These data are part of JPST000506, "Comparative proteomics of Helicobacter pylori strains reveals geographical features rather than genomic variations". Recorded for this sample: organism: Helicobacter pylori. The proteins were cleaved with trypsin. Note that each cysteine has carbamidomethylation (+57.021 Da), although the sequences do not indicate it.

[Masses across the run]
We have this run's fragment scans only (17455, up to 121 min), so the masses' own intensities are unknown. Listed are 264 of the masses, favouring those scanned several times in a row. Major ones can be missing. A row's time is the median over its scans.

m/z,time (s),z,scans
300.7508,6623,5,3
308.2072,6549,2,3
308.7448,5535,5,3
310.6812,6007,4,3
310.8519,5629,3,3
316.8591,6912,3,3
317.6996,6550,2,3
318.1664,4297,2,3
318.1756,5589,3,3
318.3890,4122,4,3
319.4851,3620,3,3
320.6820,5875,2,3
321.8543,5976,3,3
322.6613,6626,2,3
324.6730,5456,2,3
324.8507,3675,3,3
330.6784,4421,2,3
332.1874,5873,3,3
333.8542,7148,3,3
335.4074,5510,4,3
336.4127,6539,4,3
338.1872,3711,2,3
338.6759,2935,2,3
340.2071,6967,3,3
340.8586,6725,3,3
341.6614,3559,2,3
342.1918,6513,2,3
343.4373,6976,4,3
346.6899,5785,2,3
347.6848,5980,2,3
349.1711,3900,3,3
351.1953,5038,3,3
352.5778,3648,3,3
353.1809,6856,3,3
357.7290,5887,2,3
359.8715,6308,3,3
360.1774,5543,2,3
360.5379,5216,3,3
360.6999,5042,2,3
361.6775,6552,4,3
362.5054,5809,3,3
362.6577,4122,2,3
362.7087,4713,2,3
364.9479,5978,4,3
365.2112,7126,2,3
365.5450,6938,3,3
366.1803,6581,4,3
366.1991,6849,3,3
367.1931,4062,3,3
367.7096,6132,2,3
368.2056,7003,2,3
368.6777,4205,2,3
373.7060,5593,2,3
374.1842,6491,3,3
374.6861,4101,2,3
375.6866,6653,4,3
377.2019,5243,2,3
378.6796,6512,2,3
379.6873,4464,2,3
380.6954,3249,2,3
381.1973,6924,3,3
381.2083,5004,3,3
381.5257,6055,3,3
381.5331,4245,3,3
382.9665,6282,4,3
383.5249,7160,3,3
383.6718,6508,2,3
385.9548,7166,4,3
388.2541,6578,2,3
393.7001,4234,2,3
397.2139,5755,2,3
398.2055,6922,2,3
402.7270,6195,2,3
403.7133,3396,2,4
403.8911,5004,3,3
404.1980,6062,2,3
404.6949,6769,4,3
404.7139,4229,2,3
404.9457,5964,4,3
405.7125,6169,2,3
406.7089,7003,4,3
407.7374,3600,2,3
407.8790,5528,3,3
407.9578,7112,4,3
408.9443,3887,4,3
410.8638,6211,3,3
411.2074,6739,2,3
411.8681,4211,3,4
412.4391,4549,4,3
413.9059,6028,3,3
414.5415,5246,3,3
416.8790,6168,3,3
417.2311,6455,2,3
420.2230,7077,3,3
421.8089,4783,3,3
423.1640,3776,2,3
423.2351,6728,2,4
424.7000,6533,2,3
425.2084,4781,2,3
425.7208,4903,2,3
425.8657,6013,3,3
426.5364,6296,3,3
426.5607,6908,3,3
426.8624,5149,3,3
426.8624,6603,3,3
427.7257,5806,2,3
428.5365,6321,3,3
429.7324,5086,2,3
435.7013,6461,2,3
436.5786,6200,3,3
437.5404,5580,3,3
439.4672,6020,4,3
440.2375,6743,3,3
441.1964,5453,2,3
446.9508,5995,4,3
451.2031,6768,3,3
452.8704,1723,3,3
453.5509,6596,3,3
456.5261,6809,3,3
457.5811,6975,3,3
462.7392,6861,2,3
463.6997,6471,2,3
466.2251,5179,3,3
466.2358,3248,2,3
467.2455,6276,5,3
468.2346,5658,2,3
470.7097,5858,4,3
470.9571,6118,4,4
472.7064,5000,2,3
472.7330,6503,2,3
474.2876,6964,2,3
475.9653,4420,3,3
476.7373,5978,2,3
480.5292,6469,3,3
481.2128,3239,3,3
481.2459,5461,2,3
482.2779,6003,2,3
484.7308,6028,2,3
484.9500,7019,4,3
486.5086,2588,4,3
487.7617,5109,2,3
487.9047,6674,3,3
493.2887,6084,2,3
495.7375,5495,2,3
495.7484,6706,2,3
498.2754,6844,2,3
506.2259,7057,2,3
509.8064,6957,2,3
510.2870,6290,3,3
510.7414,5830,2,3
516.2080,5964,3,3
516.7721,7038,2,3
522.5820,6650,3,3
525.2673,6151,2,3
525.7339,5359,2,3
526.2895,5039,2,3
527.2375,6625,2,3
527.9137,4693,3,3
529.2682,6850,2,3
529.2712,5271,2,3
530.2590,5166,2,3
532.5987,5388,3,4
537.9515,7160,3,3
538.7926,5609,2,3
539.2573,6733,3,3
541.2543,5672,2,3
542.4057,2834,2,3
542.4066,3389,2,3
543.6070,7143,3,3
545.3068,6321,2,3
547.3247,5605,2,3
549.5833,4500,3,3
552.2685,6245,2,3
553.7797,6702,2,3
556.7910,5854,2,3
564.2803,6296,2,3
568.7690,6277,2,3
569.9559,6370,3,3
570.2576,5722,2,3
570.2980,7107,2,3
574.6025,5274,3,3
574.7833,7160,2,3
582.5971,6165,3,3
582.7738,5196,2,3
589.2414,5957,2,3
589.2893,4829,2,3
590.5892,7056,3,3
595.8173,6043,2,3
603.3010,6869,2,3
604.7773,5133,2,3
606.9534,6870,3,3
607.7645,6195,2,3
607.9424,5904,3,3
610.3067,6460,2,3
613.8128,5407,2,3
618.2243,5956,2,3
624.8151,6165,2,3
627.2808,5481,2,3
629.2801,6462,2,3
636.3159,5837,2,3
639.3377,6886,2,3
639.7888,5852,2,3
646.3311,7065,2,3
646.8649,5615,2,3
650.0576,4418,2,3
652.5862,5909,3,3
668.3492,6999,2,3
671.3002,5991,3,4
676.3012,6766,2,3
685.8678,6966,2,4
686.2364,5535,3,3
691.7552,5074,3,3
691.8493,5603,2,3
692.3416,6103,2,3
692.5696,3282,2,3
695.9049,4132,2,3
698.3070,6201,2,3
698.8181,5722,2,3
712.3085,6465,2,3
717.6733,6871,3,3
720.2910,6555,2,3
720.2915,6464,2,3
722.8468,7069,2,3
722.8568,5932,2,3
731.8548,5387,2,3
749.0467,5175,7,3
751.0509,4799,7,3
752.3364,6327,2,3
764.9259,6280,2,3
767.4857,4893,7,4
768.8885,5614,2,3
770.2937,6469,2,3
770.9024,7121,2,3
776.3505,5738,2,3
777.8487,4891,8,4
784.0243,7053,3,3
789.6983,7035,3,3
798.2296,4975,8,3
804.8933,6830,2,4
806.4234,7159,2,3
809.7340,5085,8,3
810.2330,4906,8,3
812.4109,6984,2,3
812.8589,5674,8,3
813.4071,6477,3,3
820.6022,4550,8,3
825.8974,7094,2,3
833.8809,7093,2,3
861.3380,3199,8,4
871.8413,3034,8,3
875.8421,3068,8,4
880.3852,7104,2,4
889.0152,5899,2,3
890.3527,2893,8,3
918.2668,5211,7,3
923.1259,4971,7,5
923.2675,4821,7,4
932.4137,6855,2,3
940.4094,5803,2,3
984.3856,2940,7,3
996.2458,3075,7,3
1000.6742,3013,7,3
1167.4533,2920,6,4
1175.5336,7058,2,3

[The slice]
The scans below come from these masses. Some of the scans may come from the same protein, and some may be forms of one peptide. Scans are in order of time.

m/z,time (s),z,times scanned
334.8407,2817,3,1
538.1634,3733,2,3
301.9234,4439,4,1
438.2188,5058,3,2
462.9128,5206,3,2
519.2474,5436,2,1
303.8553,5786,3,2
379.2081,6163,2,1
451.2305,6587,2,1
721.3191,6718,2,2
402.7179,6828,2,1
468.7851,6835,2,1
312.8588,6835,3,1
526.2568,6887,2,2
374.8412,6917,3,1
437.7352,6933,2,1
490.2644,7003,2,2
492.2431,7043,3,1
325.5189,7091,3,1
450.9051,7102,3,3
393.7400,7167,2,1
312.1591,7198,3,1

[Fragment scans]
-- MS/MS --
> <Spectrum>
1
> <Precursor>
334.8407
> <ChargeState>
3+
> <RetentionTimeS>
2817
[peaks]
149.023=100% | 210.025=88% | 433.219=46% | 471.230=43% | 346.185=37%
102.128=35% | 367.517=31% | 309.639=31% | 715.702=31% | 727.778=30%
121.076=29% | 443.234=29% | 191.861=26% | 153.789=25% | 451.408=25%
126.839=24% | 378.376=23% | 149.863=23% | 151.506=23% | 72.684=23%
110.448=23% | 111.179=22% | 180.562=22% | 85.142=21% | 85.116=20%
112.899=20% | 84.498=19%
Peak identities: 346.185 is y(4); 433.219 is y(5); 471.230 is b(4); 443.234 is a(4)
Sequence: NRAEVSGGGR (fairly high, 90%)
Protein: Large ribosomal subunit protein uL4 (rplD, P56032)

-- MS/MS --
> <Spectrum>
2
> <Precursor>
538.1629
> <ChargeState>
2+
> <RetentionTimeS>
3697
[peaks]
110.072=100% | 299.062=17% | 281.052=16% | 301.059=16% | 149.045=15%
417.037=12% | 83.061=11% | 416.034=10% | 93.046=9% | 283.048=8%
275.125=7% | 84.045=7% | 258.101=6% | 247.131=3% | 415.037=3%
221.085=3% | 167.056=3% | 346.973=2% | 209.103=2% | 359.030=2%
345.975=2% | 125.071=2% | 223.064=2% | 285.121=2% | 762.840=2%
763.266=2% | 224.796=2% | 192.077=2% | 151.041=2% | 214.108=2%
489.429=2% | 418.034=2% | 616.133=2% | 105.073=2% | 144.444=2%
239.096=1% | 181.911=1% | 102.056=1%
Peak identities: -
Sequence: unknown

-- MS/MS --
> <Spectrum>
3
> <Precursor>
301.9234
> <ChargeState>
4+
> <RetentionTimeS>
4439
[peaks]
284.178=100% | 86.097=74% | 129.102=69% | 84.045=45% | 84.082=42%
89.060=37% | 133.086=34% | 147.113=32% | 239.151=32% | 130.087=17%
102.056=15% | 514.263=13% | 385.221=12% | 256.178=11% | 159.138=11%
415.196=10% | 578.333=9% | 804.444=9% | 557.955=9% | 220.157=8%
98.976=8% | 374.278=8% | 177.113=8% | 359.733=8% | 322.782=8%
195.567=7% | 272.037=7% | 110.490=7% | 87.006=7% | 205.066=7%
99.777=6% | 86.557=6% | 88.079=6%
Peak identities: 147.113 is y(1); 374.278 is y(3); 578.333 is y(5); 256.178 is b(2); 385.221 is b(3); 514.263 is b(4); 129.102 is y(1)-H2O; 130.087 is y(1)-NH3; 239.151 is b(2)-NH3; 415.196 is int(REE); 84.045 is imm(E-H2O); 84.082 is imm(K-NH3); 86.097 is imm(L/I); 102.056 is imm(E)
Sequence: VREELGM(ox)VKK (high, 99%)
Protein: LPP20 lipoprotein (lpp20, P0A0V0)

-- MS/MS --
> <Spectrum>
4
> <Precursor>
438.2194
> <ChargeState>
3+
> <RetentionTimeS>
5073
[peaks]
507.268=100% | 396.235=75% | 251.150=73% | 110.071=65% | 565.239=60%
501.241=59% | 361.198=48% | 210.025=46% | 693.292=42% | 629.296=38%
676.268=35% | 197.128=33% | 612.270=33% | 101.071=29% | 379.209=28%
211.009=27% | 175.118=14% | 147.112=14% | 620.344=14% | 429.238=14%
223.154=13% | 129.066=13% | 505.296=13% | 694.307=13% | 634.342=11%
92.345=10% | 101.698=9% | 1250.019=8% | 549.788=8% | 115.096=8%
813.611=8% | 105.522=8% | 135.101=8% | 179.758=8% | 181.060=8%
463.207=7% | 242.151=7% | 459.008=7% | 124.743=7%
Peak identities: 175.118 is y(1); 565.239 is y(4); 693.292 is y(5); 251.150 is b(2); 379.209 is b(3); 507.268 is b(4); 620.344 is b(5); 501.241 is y(4)-CH4SO; 629.296 is y(5)-CH4SO; 676.268 is y(5)-NH3; 361.198 is b(3)-H2O; 223.154 is a(2); 242.151 is int(LQ); 101.071 is imm(Q); 110.071 is imm(H)
Sequence: HLQQLQNM(ox)ER (high, 99%)
Protein: Replicative DNA helicase (HGK51_06520, A0ABD7CE79)

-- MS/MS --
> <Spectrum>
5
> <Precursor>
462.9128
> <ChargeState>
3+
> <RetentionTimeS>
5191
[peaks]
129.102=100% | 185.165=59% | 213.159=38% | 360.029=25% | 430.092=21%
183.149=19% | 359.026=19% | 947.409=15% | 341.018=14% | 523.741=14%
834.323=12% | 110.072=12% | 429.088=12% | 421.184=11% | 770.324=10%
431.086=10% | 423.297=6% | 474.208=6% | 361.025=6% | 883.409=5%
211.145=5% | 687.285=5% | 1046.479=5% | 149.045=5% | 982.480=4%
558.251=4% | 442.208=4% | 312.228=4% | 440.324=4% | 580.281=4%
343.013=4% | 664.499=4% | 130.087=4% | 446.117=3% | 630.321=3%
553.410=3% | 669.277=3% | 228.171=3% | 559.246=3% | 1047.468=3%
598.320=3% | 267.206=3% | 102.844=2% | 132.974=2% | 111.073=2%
Peak identities: 421.184 is y(3); 558.251 is y(4); 687.285 is y(5); 834.323 is y(6); 947.409 is y(7); 474.208 is y(7)²⁺; 1046.479 is y(8); 523.741 is y(8)²⁺; 580.281 is y(9)²⁺; 228.171 is b(2); 440.324 is b(4); 553.410 is b(5); 129.102 is y(1)-H2O; 130.087 is y(1)-NH3; 669.277 is y(5)-H2O; 770.324 is y(6)-CH4SO; 883.409 is y(7)-CH4SO; 442.208 is y(7)-CH4SO²⁺; 982.480 is y(8)-CH4SO; 211.145 is b(2)-NH3; 423.297 is b(4)-NH3; 312.228 is int(VIV); 110.072 is imm(H)
Sequence: KVIVIM(ox)EHCNK (high, 99%)
Protein: Succinyl-CoA:3-ketoacid coenzyme A transferase subunit B (scoB, P56007)

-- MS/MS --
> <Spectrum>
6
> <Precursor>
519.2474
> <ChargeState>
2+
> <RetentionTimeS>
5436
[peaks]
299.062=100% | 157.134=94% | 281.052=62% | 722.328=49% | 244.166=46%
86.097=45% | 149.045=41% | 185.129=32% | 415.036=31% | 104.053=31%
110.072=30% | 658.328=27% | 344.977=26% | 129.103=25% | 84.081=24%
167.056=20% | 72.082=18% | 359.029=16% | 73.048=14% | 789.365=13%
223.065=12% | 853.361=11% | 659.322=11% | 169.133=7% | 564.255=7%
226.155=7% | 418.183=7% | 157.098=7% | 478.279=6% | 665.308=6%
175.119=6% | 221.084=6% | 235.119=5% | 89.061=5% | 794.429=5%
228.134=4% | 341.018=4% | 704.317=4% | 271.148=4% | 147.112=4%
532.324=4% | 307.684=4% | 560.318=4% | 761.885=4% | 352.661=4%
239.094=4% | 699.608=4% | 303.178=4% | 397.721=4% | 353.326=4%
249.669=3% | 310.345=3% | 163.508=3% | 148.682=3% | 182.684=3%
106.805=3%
Peak identities: 175.119 is y(1); 303.178 is y(2); 564.255 is y(4); 665.308 is y(5); 722.328 is y(6); 853.361 is y(7); 185.129 is b(2); 658.328 is y(6)-CH4SO; 704.317 is y(6)-H2O; 352.661 is y(6)-H2O²⁺; 789.365 is y(7)-CH4SO; 418.183 is y(7)-H2O²⁺; 157.134 is a(2); 86.097 is imm(L/I); 104.053 is imm(M)
Sequence: ALMGTNM(ox)QR (high, 99%)
Protein: Bifunctional DNA-directed RNA polymerase subunit beta-beta' (rpoBC, O25806)

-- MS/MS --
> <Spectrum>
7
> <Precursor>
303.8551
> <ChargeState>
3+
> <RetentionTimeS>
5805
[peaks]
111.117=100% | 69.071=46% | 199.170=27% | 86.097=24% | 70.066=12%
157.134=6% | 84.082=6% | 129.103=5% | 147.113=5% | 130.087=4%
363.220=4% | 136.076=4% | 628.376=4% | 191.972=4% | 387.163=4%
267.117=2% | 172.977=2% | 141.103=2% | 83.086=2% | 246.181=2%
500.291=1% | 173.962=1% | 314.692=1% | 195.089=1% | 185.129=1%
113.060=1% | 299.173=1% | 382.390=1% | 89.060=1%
Peak identities: 147.113 is y(1); 628.376 is y(5); 314.692 is y(5)²⁺; 363.220 is y(6)²⁺; 185.129 is b(2); 129.103 is y(1)-H2O; 130.087 is y(1)-NH3; 157.134 is a(2); 70.066 is imm(P); 84.082 is imm(K-NH3); 86.097 is imm(L/I)
Sequence: IAPPLRDK (fairly high, 90%)
Protein: Dihydroorotase (EGM89_03305, A0AB74KLT3)

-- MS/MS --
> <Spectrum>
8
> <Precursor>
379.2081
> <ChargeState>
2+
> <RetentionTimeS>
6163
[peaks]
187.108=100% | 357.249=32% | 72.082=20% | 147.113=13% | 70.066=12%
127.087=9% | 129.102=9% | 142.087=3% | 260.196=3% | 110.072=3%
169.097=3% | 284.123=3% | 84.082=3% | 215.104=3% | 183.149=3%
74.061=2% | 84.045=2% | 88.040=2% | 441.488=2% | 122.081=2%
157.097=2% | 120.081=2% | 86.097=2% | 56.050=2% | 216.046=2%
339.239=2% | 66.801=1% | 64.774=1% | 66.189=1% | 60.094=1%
Peak identities: 147.113 is y(1); 260.196 is y(2); 357.249 is y(3); 215.104 is b(2); 129.102 is y(1)-H2O; 339.239 is y(3)-H2O; 88.040 is a(1); 187.108 is a(2); 157.097 is int(VG); 284.123 is int(GEP); 70.066 is imm(P); 72.082 is imm(V); 84.045 is imm(E-H2O); 84.082 is imm(K-NH3); 86.097 is imm(L/I)
Sequence: DVGEPLK (very low, 25%)
Protein: Disulfide bond formation protein B (C2842_03095, A0AAC8N1Z1), if the peptide is right

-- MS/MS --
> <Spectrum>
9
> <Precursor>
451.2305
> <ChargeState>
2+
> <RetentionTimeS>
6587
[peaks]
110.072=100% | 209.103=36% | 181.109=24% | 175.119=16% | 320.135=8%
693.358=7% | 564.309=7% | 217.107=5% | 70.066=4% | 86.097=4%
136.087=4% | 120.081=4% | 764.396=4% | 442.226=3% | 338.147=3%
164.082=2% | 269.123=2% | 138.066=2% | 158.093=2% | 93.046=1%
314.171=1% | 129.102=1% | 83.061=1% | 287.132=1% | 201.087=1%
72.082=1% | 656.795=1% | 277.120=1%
Peak identities: 175.119 is y(1); 564.309 is y(4); 693.358 is y(5); 764.396 is y(6); 209.103 is b(2); 338.147 is b(3); 158.093 is y(1)-NH3; 287.132 is y(2)-NH3; 320.135 is b(3)-H2O; 181.109 is a(2); 442.226 is prec-H2O²⁺; 201.087 is int(AE); 277.120 is int(FE); 314.171 is int(AEI); 86.097 is imm(L/I); 110.072 is imm(H); 120.081 is imm(F)
Sequence: HAEIFER (fairly high, 95%)
Protein: Flagellar protein FlgN (HPKE_12820, A0A7G1HSC5)

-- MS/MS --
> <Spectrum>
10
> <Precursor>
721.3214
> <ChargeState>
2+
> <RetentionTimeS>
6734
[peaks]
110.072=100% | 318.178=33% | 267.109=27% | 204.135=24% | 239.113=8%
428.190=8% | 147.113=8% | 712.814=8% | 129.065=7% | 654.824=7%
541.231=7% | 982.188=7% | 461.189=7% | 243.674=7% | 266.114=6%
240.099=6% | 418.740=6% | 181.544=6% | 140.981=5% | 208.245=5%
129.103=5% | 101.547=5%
Peak identities: -
Sequence: none found

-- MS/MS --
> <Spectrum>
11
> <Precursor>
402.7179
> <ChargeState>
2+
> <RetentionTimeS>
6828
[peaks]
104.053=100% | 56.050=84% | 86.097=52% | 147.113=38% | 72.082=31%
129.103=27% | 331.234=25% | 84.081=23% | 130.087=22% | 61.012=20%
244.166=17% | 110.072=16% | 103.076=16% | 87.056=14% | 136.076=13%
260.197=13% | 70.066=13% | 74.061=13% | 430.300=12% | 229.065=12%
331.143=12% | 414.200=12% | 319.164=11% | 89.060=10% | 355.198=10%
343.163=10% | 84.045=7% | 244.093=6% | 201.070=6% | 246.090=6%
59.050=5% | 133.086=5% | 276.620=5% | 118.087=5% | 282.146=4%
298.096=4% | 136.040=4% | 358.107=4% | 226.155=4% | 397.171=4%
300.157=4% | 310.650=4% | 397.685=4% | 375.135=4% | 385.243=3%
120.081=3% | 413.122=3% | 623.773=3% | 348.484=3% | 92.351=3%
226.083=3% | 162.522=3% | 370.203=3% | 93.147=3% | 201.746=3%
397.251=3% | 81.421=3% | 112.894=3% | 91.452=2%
Peak identities: 147.113 is y(1); 260.197 is y(2); 331.234 is y(3); 430.300 is y(4); 246.090 is b(2); 375.135 is b(3); 129.103 is y(1)-H2O; 130.087 is y(1)-NH3; 229.065 is b(2)-NH3; 358.107 is b(3)-NH3; 226.083 is int(NE-H2O); 244.093 is int(NE); 282.146 is int(EVA-H2O); 300.157 is int(EVA); 343.163 is int(NEV); 414.200 is int(NEVA); 72.082 is imm(V); 84.045 is imm(E-H2O); 84.081 is imm(K-NH3); 86.097 is imm(L/I); 87.056 is imm(N); 104.053 is imm(M)
Sequence: MNEVALK (fairly high, 90%)
Protein: 2,3,4,5-tetrahydropyridine-2,6-dicarboxylate N-succinyltransferase (dapD, O25343)

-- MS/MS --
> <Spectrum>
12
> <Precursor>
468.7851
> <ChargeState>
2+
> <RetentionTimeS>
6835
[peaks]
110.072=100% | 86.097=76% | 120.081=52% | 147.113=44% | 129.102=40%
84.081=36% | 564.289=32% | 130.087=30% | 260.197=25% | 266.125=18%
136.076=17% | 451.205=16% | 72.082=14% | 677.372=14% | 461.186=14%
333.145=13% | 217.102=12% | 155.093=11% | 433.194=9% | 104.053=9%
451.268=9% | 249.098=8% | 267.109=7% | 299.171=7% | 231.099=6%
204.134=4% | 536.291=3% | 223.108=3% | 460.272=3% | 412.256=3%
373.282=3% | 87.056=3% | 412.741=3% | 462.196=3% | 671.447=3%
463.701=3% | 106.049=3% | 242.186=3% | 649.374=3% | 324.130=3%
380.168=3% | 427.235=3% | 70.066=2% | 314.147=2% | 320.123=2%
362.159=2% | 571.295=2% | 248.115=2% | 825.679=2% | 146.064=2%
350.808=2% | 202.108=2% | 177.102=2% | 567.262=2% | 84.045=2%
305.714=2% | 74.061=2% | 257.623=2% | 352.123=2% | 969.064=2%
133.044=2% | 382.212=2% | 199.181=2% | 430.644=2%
Peak identities: 147.113 is y(1); 260.197 is y(2); 373.282 is y(3); 671.447 is y(6); 266.125 is b(2); 380.168 is b(3); 451.205 is b(4); 564.289 is b(5); 677.372 is b(6); 129.102 is y(1)-H2O; 130.087 is y(1)-NH3; 242.186 is y(2)-H2O; 248.115 is b(2)-H2O; 249.098 is b(2)-NH3; 362.159 is b(3)-H2O; 433.194 is b(4)-H2O; 217.102 is b(4)-H2O²⁺; 536.291 is a(5); 649.374 is a(6); 460.272 is prec-NH3²⁺; 299.171 is int(NAL); 314.147 is int(QNA); 412.256 is int(NALI); 84.045 is imm(Q-NH3); 84.081 is imm(K-NH3); 86.097 is imm(L/I); 87.056 is imm(N); 110.072 is imm(H)
Sequence: HQNALILK (low, 50%); or HQNALIIK (low, 50%)
I/L variants: identical fragment masses.
Protein: L-serine dehydratase (sdaA, P56072)

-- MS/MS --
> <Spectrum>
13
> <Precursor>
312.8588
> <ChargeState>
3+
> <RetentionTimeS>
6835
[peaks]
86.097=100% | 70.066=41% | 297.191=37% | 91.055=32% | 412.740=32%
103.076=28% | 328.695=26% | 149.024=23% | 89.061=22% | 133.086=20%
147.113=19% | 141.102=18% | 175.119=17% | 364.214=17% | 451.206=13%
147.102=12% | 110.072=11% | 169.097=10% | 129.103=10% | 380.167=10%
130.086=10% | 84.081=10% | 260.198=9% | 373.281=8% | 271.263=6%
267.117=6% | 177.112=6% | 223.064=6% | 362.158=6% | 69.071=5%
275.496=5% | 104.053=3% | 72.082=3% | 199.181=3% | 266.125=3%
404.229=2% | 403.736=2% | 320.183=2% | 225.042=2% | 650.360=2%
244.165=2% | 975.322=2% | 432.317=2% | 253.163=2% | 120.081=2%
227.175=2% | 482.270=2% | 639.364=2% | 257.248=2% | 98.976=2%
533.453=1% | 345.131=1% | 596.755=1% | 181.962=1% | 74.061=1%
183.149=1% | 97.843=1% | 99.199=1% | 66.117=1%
Peak identities: 147.113 is y(1); 74.061 is y(1)²⁺; 260.198 is y(2); 373.281 is y(3); 266.125 is b(2); 380.167 is b(3); 451.206 is b(4); 129.103 is y(1)-H2O; 130.086 is y(1)-NH3; 362.158 is b(3)-H2O; 84.081 is imm(K-NH3); 86.097 is imm(L/I); 110.072 is imm(H)
Sequence: HQNALILK (low, 50%); or HQNALIIK (low, 50%)
I/L variants: identical fragment masses.
Protein: L-serine dehydratase (sdaA, P56072)

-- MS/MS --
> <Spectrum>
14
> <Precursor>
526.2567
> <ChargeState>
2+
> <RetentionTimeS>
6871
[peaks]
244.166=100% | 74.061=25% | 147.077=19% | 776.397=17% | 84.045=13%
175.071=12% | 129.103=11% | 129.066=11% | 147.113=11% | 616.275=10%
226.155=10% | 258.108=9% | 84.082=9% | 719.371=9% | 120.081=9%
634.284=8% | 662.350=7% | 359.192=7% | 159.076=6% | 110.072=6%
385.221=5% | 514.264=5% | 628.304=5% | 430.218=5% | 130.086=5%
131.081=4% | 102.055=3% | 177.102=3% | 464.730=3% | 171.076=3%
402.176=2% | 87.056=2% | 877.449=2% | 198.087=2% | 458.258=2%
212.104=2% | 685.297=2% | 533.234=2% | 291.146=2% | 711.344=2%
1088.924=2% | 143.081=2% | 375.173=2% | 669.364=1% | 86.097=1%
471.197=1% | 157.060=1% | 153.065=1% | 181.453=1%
Peak identities: -
Sequence: unknown

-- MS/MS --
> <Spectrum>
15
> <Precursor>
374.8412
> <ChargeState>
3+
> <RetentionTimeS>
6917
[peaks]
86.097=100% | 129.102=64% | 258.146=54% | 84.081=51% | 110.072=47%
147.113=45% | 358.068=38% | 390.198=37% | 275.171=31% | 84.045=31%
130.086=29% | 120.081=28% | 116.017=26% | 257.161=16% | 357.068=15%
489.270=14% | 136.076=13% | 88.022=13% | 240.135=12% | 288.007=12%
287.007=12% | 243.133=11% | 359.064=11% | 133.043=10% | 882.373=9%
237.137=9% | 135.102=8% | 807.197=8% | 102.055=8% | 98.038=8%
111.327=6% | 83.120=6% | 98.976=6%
Peak identities: 147.113 is y(1); 275.171 is y(2); 390.198 is y(3); 489.270 is y(4); 258.146 is b(3); 129.102 is y(1)-H2O; 130.086 is y(1)-NH3; 257.161 is y(2)-H2O; 240.135 is b(3)-H2O; 243.133 is int(LE); 84.045 is imm(E-H2O); 84.081 is imm(K-NH3); 86.097 is imm(L/I); 102.055 is imm(E); 133.043 is imm(C(cam))
Sequence: GSLESCVDQK (high, 99%)
Protein: Sodium:calcium antiporter (HGK51_00605, A0ABD7CBC3)

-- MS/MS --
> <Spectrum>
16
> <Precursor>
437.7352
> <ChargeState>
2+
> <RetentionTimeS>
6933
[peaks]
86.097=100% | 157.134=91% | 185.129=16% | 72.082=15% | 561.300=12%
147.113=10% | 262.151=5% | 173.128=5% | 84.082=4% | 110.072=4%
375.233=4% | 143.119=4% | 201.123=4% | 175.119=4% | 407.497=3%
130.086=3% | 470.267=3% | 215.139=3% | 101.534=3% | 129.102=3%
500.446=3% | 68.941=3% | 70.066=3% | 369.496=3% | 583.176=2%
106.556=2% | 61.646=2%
Peak identities: 175.119 is y(1); 262.151 is y(2); 375.233 is y(3); 561.300 is y(5); 185.129 is b(2); 157.134 is a(2); 173.128 is int(LS-CO); 201.123 is int(LS); 86.097 is imm(L/I)
Sequence: AIEGELSR (medium, 75%)
Protein: Flagellar M-ring protein (BB413_03765, A0A2A6XDU5), if the peptide is right

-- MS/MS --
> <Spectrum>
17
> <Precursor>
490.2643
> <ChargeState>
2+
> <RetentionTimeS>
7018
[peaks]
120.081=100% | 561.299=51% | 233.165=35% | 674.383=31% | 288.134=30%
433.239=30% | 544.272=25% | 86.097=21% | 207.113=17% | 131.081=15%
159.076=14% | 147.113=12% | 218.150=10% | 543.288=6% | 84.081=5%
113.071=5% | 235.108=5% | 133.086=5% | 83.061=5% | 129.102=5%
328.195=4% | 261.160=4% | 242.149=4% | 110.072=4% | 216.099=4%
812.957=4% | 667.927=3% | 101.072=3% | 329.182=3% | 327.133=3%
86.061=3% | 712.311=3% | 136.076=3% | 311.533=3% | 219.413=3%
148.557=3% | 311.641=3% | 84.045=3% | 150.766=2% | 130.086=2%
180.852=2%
Peak identities: 147.113 is y(1); 561.299 is y(5); 674.383 is y(6); 159.076 is b(2); 129.102 is y(1)-H2O; 130.086 is y(1)-NH3; 543.288 is y(5)-H2O; 544.272 is y(5)-NH3; 329.182 is y(6)-NH3²⁺; 288.134 is b(3)-H2O; 131.081 is a(2); 207.113 is int(SF-CO); 233.165 is int(FL-CO); 235.108 is int(SF); 261.160 is int(FL); 84.081 is imm(K-NH3); 86.097 is imm(L/I); 120.081 is imm(F)
Sequence: ASFLDKNGK (medium, 70%)
Protein: Proline--tRNA ligase (proS, P56124), if the peptide is right

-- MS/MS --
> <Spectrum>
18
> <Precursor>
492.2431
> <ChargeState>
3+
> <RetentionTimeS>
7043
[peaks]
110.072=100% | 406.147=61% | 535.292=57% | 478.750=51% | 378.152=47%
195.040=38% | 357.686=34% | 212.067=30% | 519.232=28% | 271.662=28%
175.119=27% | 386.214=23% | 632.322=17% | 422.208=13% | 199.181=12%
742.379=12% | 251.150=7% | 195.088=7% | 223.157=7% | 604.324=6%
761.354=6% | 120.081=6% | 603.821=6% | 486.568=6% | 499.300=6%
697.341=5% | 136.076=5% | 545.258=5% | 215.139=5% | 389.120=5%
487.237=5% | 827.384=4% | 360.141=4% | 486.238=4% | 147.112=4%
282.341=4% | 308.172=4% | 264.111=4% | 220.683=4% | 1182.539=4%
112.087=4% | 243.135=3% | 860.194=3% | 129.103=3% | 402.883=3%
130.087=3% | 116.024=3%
Peak identities: 175.119 is y(1); 386.214 is y(3); 271.662 is y(4)²⁺; 357.686 is y(6)²⁺; 422.208 is y(7)²⁺; 478.750 is y(8)²⁺; 535.292 is y(9)²⁺; 603.821 is y(10)²⁺; 402.883 is y(10)³⁺; 212.067 is b(2); 406.147 is b(4); 519.232 is b(5); 632.322 is b(6); 761.354 is b(7); 545.258 is b(10)²⁺; 697.341 is y(6)-NH3; 195.040 is b(2)-NH3; 389.120 is b(4)-NH3; 378.152 is a(4); 604.324 is a(6); 486.238 is prec-H2O³⁺; 486.568 is prec-NH3³⁺; 195.088 is int(GH); 215.139 is int(IE-CO); 223.157 is int(HL-CO); 243.135 is int(IE); 251.150 is int(HL); 308.172 is int(GHL); 110.072 is imm(H); 112.087 is imm(R-NH3)
Sequence: N(-nh3)NGHLIEGDRPNR (low, 40%); or NN(-nh3)GHLIEGDRPNR (very low, 35%)
These differ only in where the modification sits.
Protein: Signal peptidase I (lepB, A0A7K1P0H8), if the peptide is right

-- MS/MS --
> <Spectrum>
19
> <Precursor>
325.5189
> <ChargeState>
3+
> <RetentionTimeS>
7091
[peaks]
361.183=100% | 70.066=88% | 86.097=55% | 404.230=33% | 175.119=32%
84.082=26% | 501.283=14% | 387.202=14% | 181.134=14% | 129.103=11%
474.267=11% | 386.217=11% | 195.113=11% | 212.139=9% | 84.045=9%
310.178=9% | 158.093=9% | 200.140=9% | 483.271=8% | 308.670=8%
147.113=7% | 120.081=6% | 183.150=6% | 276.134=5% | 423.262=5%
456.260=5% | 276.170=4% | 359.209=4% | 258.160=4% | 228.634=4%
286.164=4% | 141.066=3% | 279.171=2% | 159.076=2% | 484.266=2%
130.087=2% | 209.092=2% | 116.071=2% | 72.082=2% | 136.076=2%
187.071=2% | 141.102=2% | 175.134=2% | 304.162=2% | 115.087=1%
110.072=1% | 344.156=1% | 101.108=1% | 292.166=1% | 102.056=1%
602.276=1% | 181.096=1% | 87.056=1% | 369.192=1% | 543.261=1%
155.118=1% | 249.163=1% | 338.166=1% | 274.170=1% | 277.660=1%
Peak identities: 175.119 is y(1); 304.162 is y(2); 361.183 is y(3); 181.096 is y(3)²⁺; 474.267 is y(4); 286.164 is y(5)²⁺; 276.170 is b(2); 404.230 is b(3); 501.283 is b(4); 158.093 is y(1)-NH3; 344.156 is y(3)-NH3; 456.260 is y(4)-H2O; 228.634 is y(4)-H2O²⁺; 258.160 is b(2)-H2O; 386.217 is b(3)-H2O; 387.202 is b(3)-NH3; 483.271 is b(4)-H2O; 101.108 is a(1); 159.076 is int(GE-CO); 187.071 is int(GE); 276.134 is int(FQ); 70.066 is imm(P); 84.045 is imm(E-H2O); 84.082 is imm(K-NH3); 86.097 is imm(L/I); 102.056 is imm(E); 120.081 is imm(F)
Sequence: KFQPLGER (high, 99%)
Protein: Co-chaperonin GroES (groES, P0A0R3)

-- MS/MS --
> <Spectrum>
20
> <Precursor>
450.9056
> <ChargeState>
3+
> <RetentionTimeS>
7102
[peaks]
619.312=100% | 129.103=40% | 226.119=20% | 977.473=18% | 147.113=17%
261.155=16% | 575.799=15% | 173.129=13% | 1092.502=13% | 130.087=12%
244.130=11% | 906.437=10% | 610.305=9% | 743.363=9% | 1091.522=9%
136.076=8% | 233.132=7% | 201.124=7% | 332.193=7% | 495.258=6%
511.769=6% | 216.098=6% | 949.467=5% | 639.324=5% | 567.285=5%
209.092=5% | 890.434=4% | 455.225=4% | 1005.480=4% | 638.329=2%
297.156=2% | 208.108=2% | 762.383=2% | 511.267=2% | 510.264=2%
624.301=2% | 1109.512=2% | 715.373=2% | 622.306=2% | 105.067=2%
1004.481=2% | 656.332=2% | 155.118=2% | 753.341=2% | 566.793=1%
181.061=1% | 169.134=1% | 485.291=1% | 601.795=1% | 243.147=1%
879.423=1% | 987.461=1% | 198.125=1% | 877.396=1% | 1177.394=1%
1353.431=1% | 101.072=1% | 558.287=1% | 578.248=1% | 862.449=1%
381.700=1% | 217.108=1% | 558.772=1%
Peak identities: 147.113 is y(1); 261.155 is y(2); 332.193 is y(3); 495.258 is y(4); 624.301 is y(5); 753.341 is y(6); 455.225 is y(7)²⁺; 511.769 is y(8)²⁺; 575.799 is y(9)²⁺; 619.312 is y(10)²⁺; 201.124 is b(2); 510.264 is b(8)²⁺; 129.103 is y(1)-H2O; 130.087 is y(1)-NH3; 243.147 is y(2)-H2O; 244.130 is y(2)-NH3; 566.793 is y(9)-H2O²⁺; 567.285 is y(9)-NH3²⁺; 610.305 is y(10)-H2O²⁺; 173.129 is a(2); 216.098 is int(SQ); 101.072 is imm(Q); 136.076 is imm(Y)
Sequence: ISQLREEYANK (medium, 75%); or LSQLREEYANK (very low, 25%)
I/L variants: identical fragment masses.
Protein: CagA (cagA, Q8KZI3)

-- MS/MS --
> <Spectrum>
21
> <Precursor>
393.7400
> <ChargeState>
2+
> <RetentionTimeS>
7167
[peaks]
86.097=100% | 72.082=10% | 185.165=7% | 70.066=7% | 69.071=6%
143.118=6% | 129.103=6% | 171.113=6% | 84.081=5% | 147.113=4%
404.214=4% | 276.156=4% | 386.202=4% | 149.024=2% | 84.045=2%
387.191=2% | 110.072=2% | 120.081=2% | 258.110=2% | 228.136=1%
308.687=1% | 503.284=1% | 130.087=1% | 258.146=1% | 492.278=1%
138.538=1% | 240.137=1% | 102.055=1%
Peak identities: 147.113 is y(1); 276.156 is y(2); 404.214 is y(3); 503.284 is y(4); 308.687 is y(5)²⁺; 171.113 is b(2); 129.103 is y(1)-H2O; 130.087 is y(1)-NH3; 258.146 is y(2)-H2O; 386.202 is y(3)-H2O; 387.191 is y(3)-NH3; 143.118 is a(2); 228.136 is int(VQ); 258.110 is int(QE); 72.082 is imm(V); 84.045 is imm(E-H2O); 84.081 is imm(K-NH3); 86.097 is imm(L/I); 102.055 is imm(E)
Sequence: IGLVQEK (high, 98%)
Protein: Cysteine--tRNA ligase (cysS, A0ABD7CCS3)

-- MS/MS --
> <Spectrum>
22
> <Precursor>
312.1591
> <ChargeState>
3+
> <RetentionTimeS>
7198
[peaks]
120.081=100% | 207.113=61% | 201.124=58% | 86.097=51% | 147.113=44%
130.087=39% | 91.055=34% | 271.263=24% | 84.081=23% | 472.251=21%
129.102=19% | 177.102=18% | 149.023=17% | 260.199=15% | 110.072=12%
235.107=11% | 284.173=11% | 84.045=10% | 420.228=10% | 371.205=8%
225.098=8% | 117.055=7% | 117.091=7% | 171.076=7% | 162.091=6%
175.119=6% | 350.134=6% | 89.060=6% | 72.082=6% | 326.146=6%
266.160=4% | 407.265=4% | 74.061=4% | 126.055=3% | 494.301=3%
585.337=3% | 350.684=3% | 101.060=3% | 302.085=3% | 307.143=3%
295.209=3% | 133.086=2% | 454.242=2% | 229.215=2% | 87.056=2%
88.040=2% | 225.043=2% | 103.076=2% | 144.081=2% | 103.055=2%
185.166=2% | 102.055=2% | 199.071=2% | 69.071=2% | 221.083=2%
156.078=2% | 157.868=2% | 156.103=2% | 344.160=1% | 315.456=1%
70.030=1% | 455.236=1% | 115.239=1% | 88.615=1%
Peak identities: 147.113 is y(1); 74.061 is y(1)²⁺; 284.173 is y(2); 371.205 is y(3); 472.251 is y(4); 585.337 is y(5); 350.684 is y(6)²⁺; 235.107 is b(2); 350.134 is b(3); 129.102 is y(1)-H2O; 130.087 is y(1)-NH3; 266.160 is y(2)-H2O; 177.102 is y(3)-H2O²⁺; 454.242 is y(4)-H2O; 207.113 is a(2); 225.098 is int(SH); 326.146 is int(TSH); 84.081 is imm(K-NH3); 86.097 is imm(L/I); 88.040 is imm(D); 110.072 is imm(H); 120.081 is imm(F)
Sequence: SFDITSHK (high, 99%)
Protein: Hemolysin (F7218_05725, A0A1Q2RUL0)

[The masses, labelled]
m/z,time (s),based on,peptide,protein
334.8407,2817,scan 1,NRAEVSGGGR,rplD
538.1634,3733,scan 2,unassigned,-
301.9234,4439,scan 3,VREELGM(ox)VKK,lpp20
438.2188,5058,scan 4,HLQQLQNM(ox)ER,Replicative DNA helicase (A0ABD7CE79)
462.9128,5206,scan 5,KVIVIM(ox)EHCNK,scoB
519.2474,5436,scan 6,ALMGTNM(ox)QR,rpoBC
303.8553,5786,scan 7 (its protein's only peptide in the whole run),IAPPLRDK,Dihydroorotase (A0AB74KLT3) (rests on one peptide)
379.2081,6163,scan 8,DVGEPLK (only a guess),"Disulfide bond formation protein B (A0AAC8N1Z1), if the peptide is right"
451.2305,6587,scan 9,HAEIFER,Flagellar protein FlgN (A0A7G1HSC5)
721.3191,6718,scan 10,unassigned,-
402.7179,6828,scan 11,MNEVALK,dapD
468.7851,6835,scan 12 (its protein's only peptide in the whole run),HQNALILK (I or L uncertain),sdaA (rests on one peptide)
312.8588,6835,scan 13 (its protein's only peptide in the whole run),HQNALILK (I or L uncertain),sdaA (rests on one peptide)
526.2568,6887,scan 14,unassigned,-
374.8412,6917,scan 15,GSLESCVDQK,Sodium:calcium antiporter (A0ABD7CBC3)
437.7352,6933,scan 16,AIEGELSR (uncertain),"Flagellar M-ring protein (A0A2A6XDU5), if the peptide is right"
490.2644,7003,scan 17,ASFLDKNGK (uncertain),"proS, if the peptide is right"
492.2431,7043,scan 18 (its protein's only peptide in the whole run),N(-nh3)NGHLIEGDRPNR (only a guess),"lepB, if the peptide is right (rests on one peptide)"
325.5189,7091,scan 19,KFQPLGER,groES
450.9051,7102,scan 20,ISQLREEYANK (I or L uncertain),cagA
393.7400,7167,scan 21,IGLVQEK,cysS
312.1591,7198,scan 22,SFDITSHK,Hemolysin (A0A1Q2RUL0)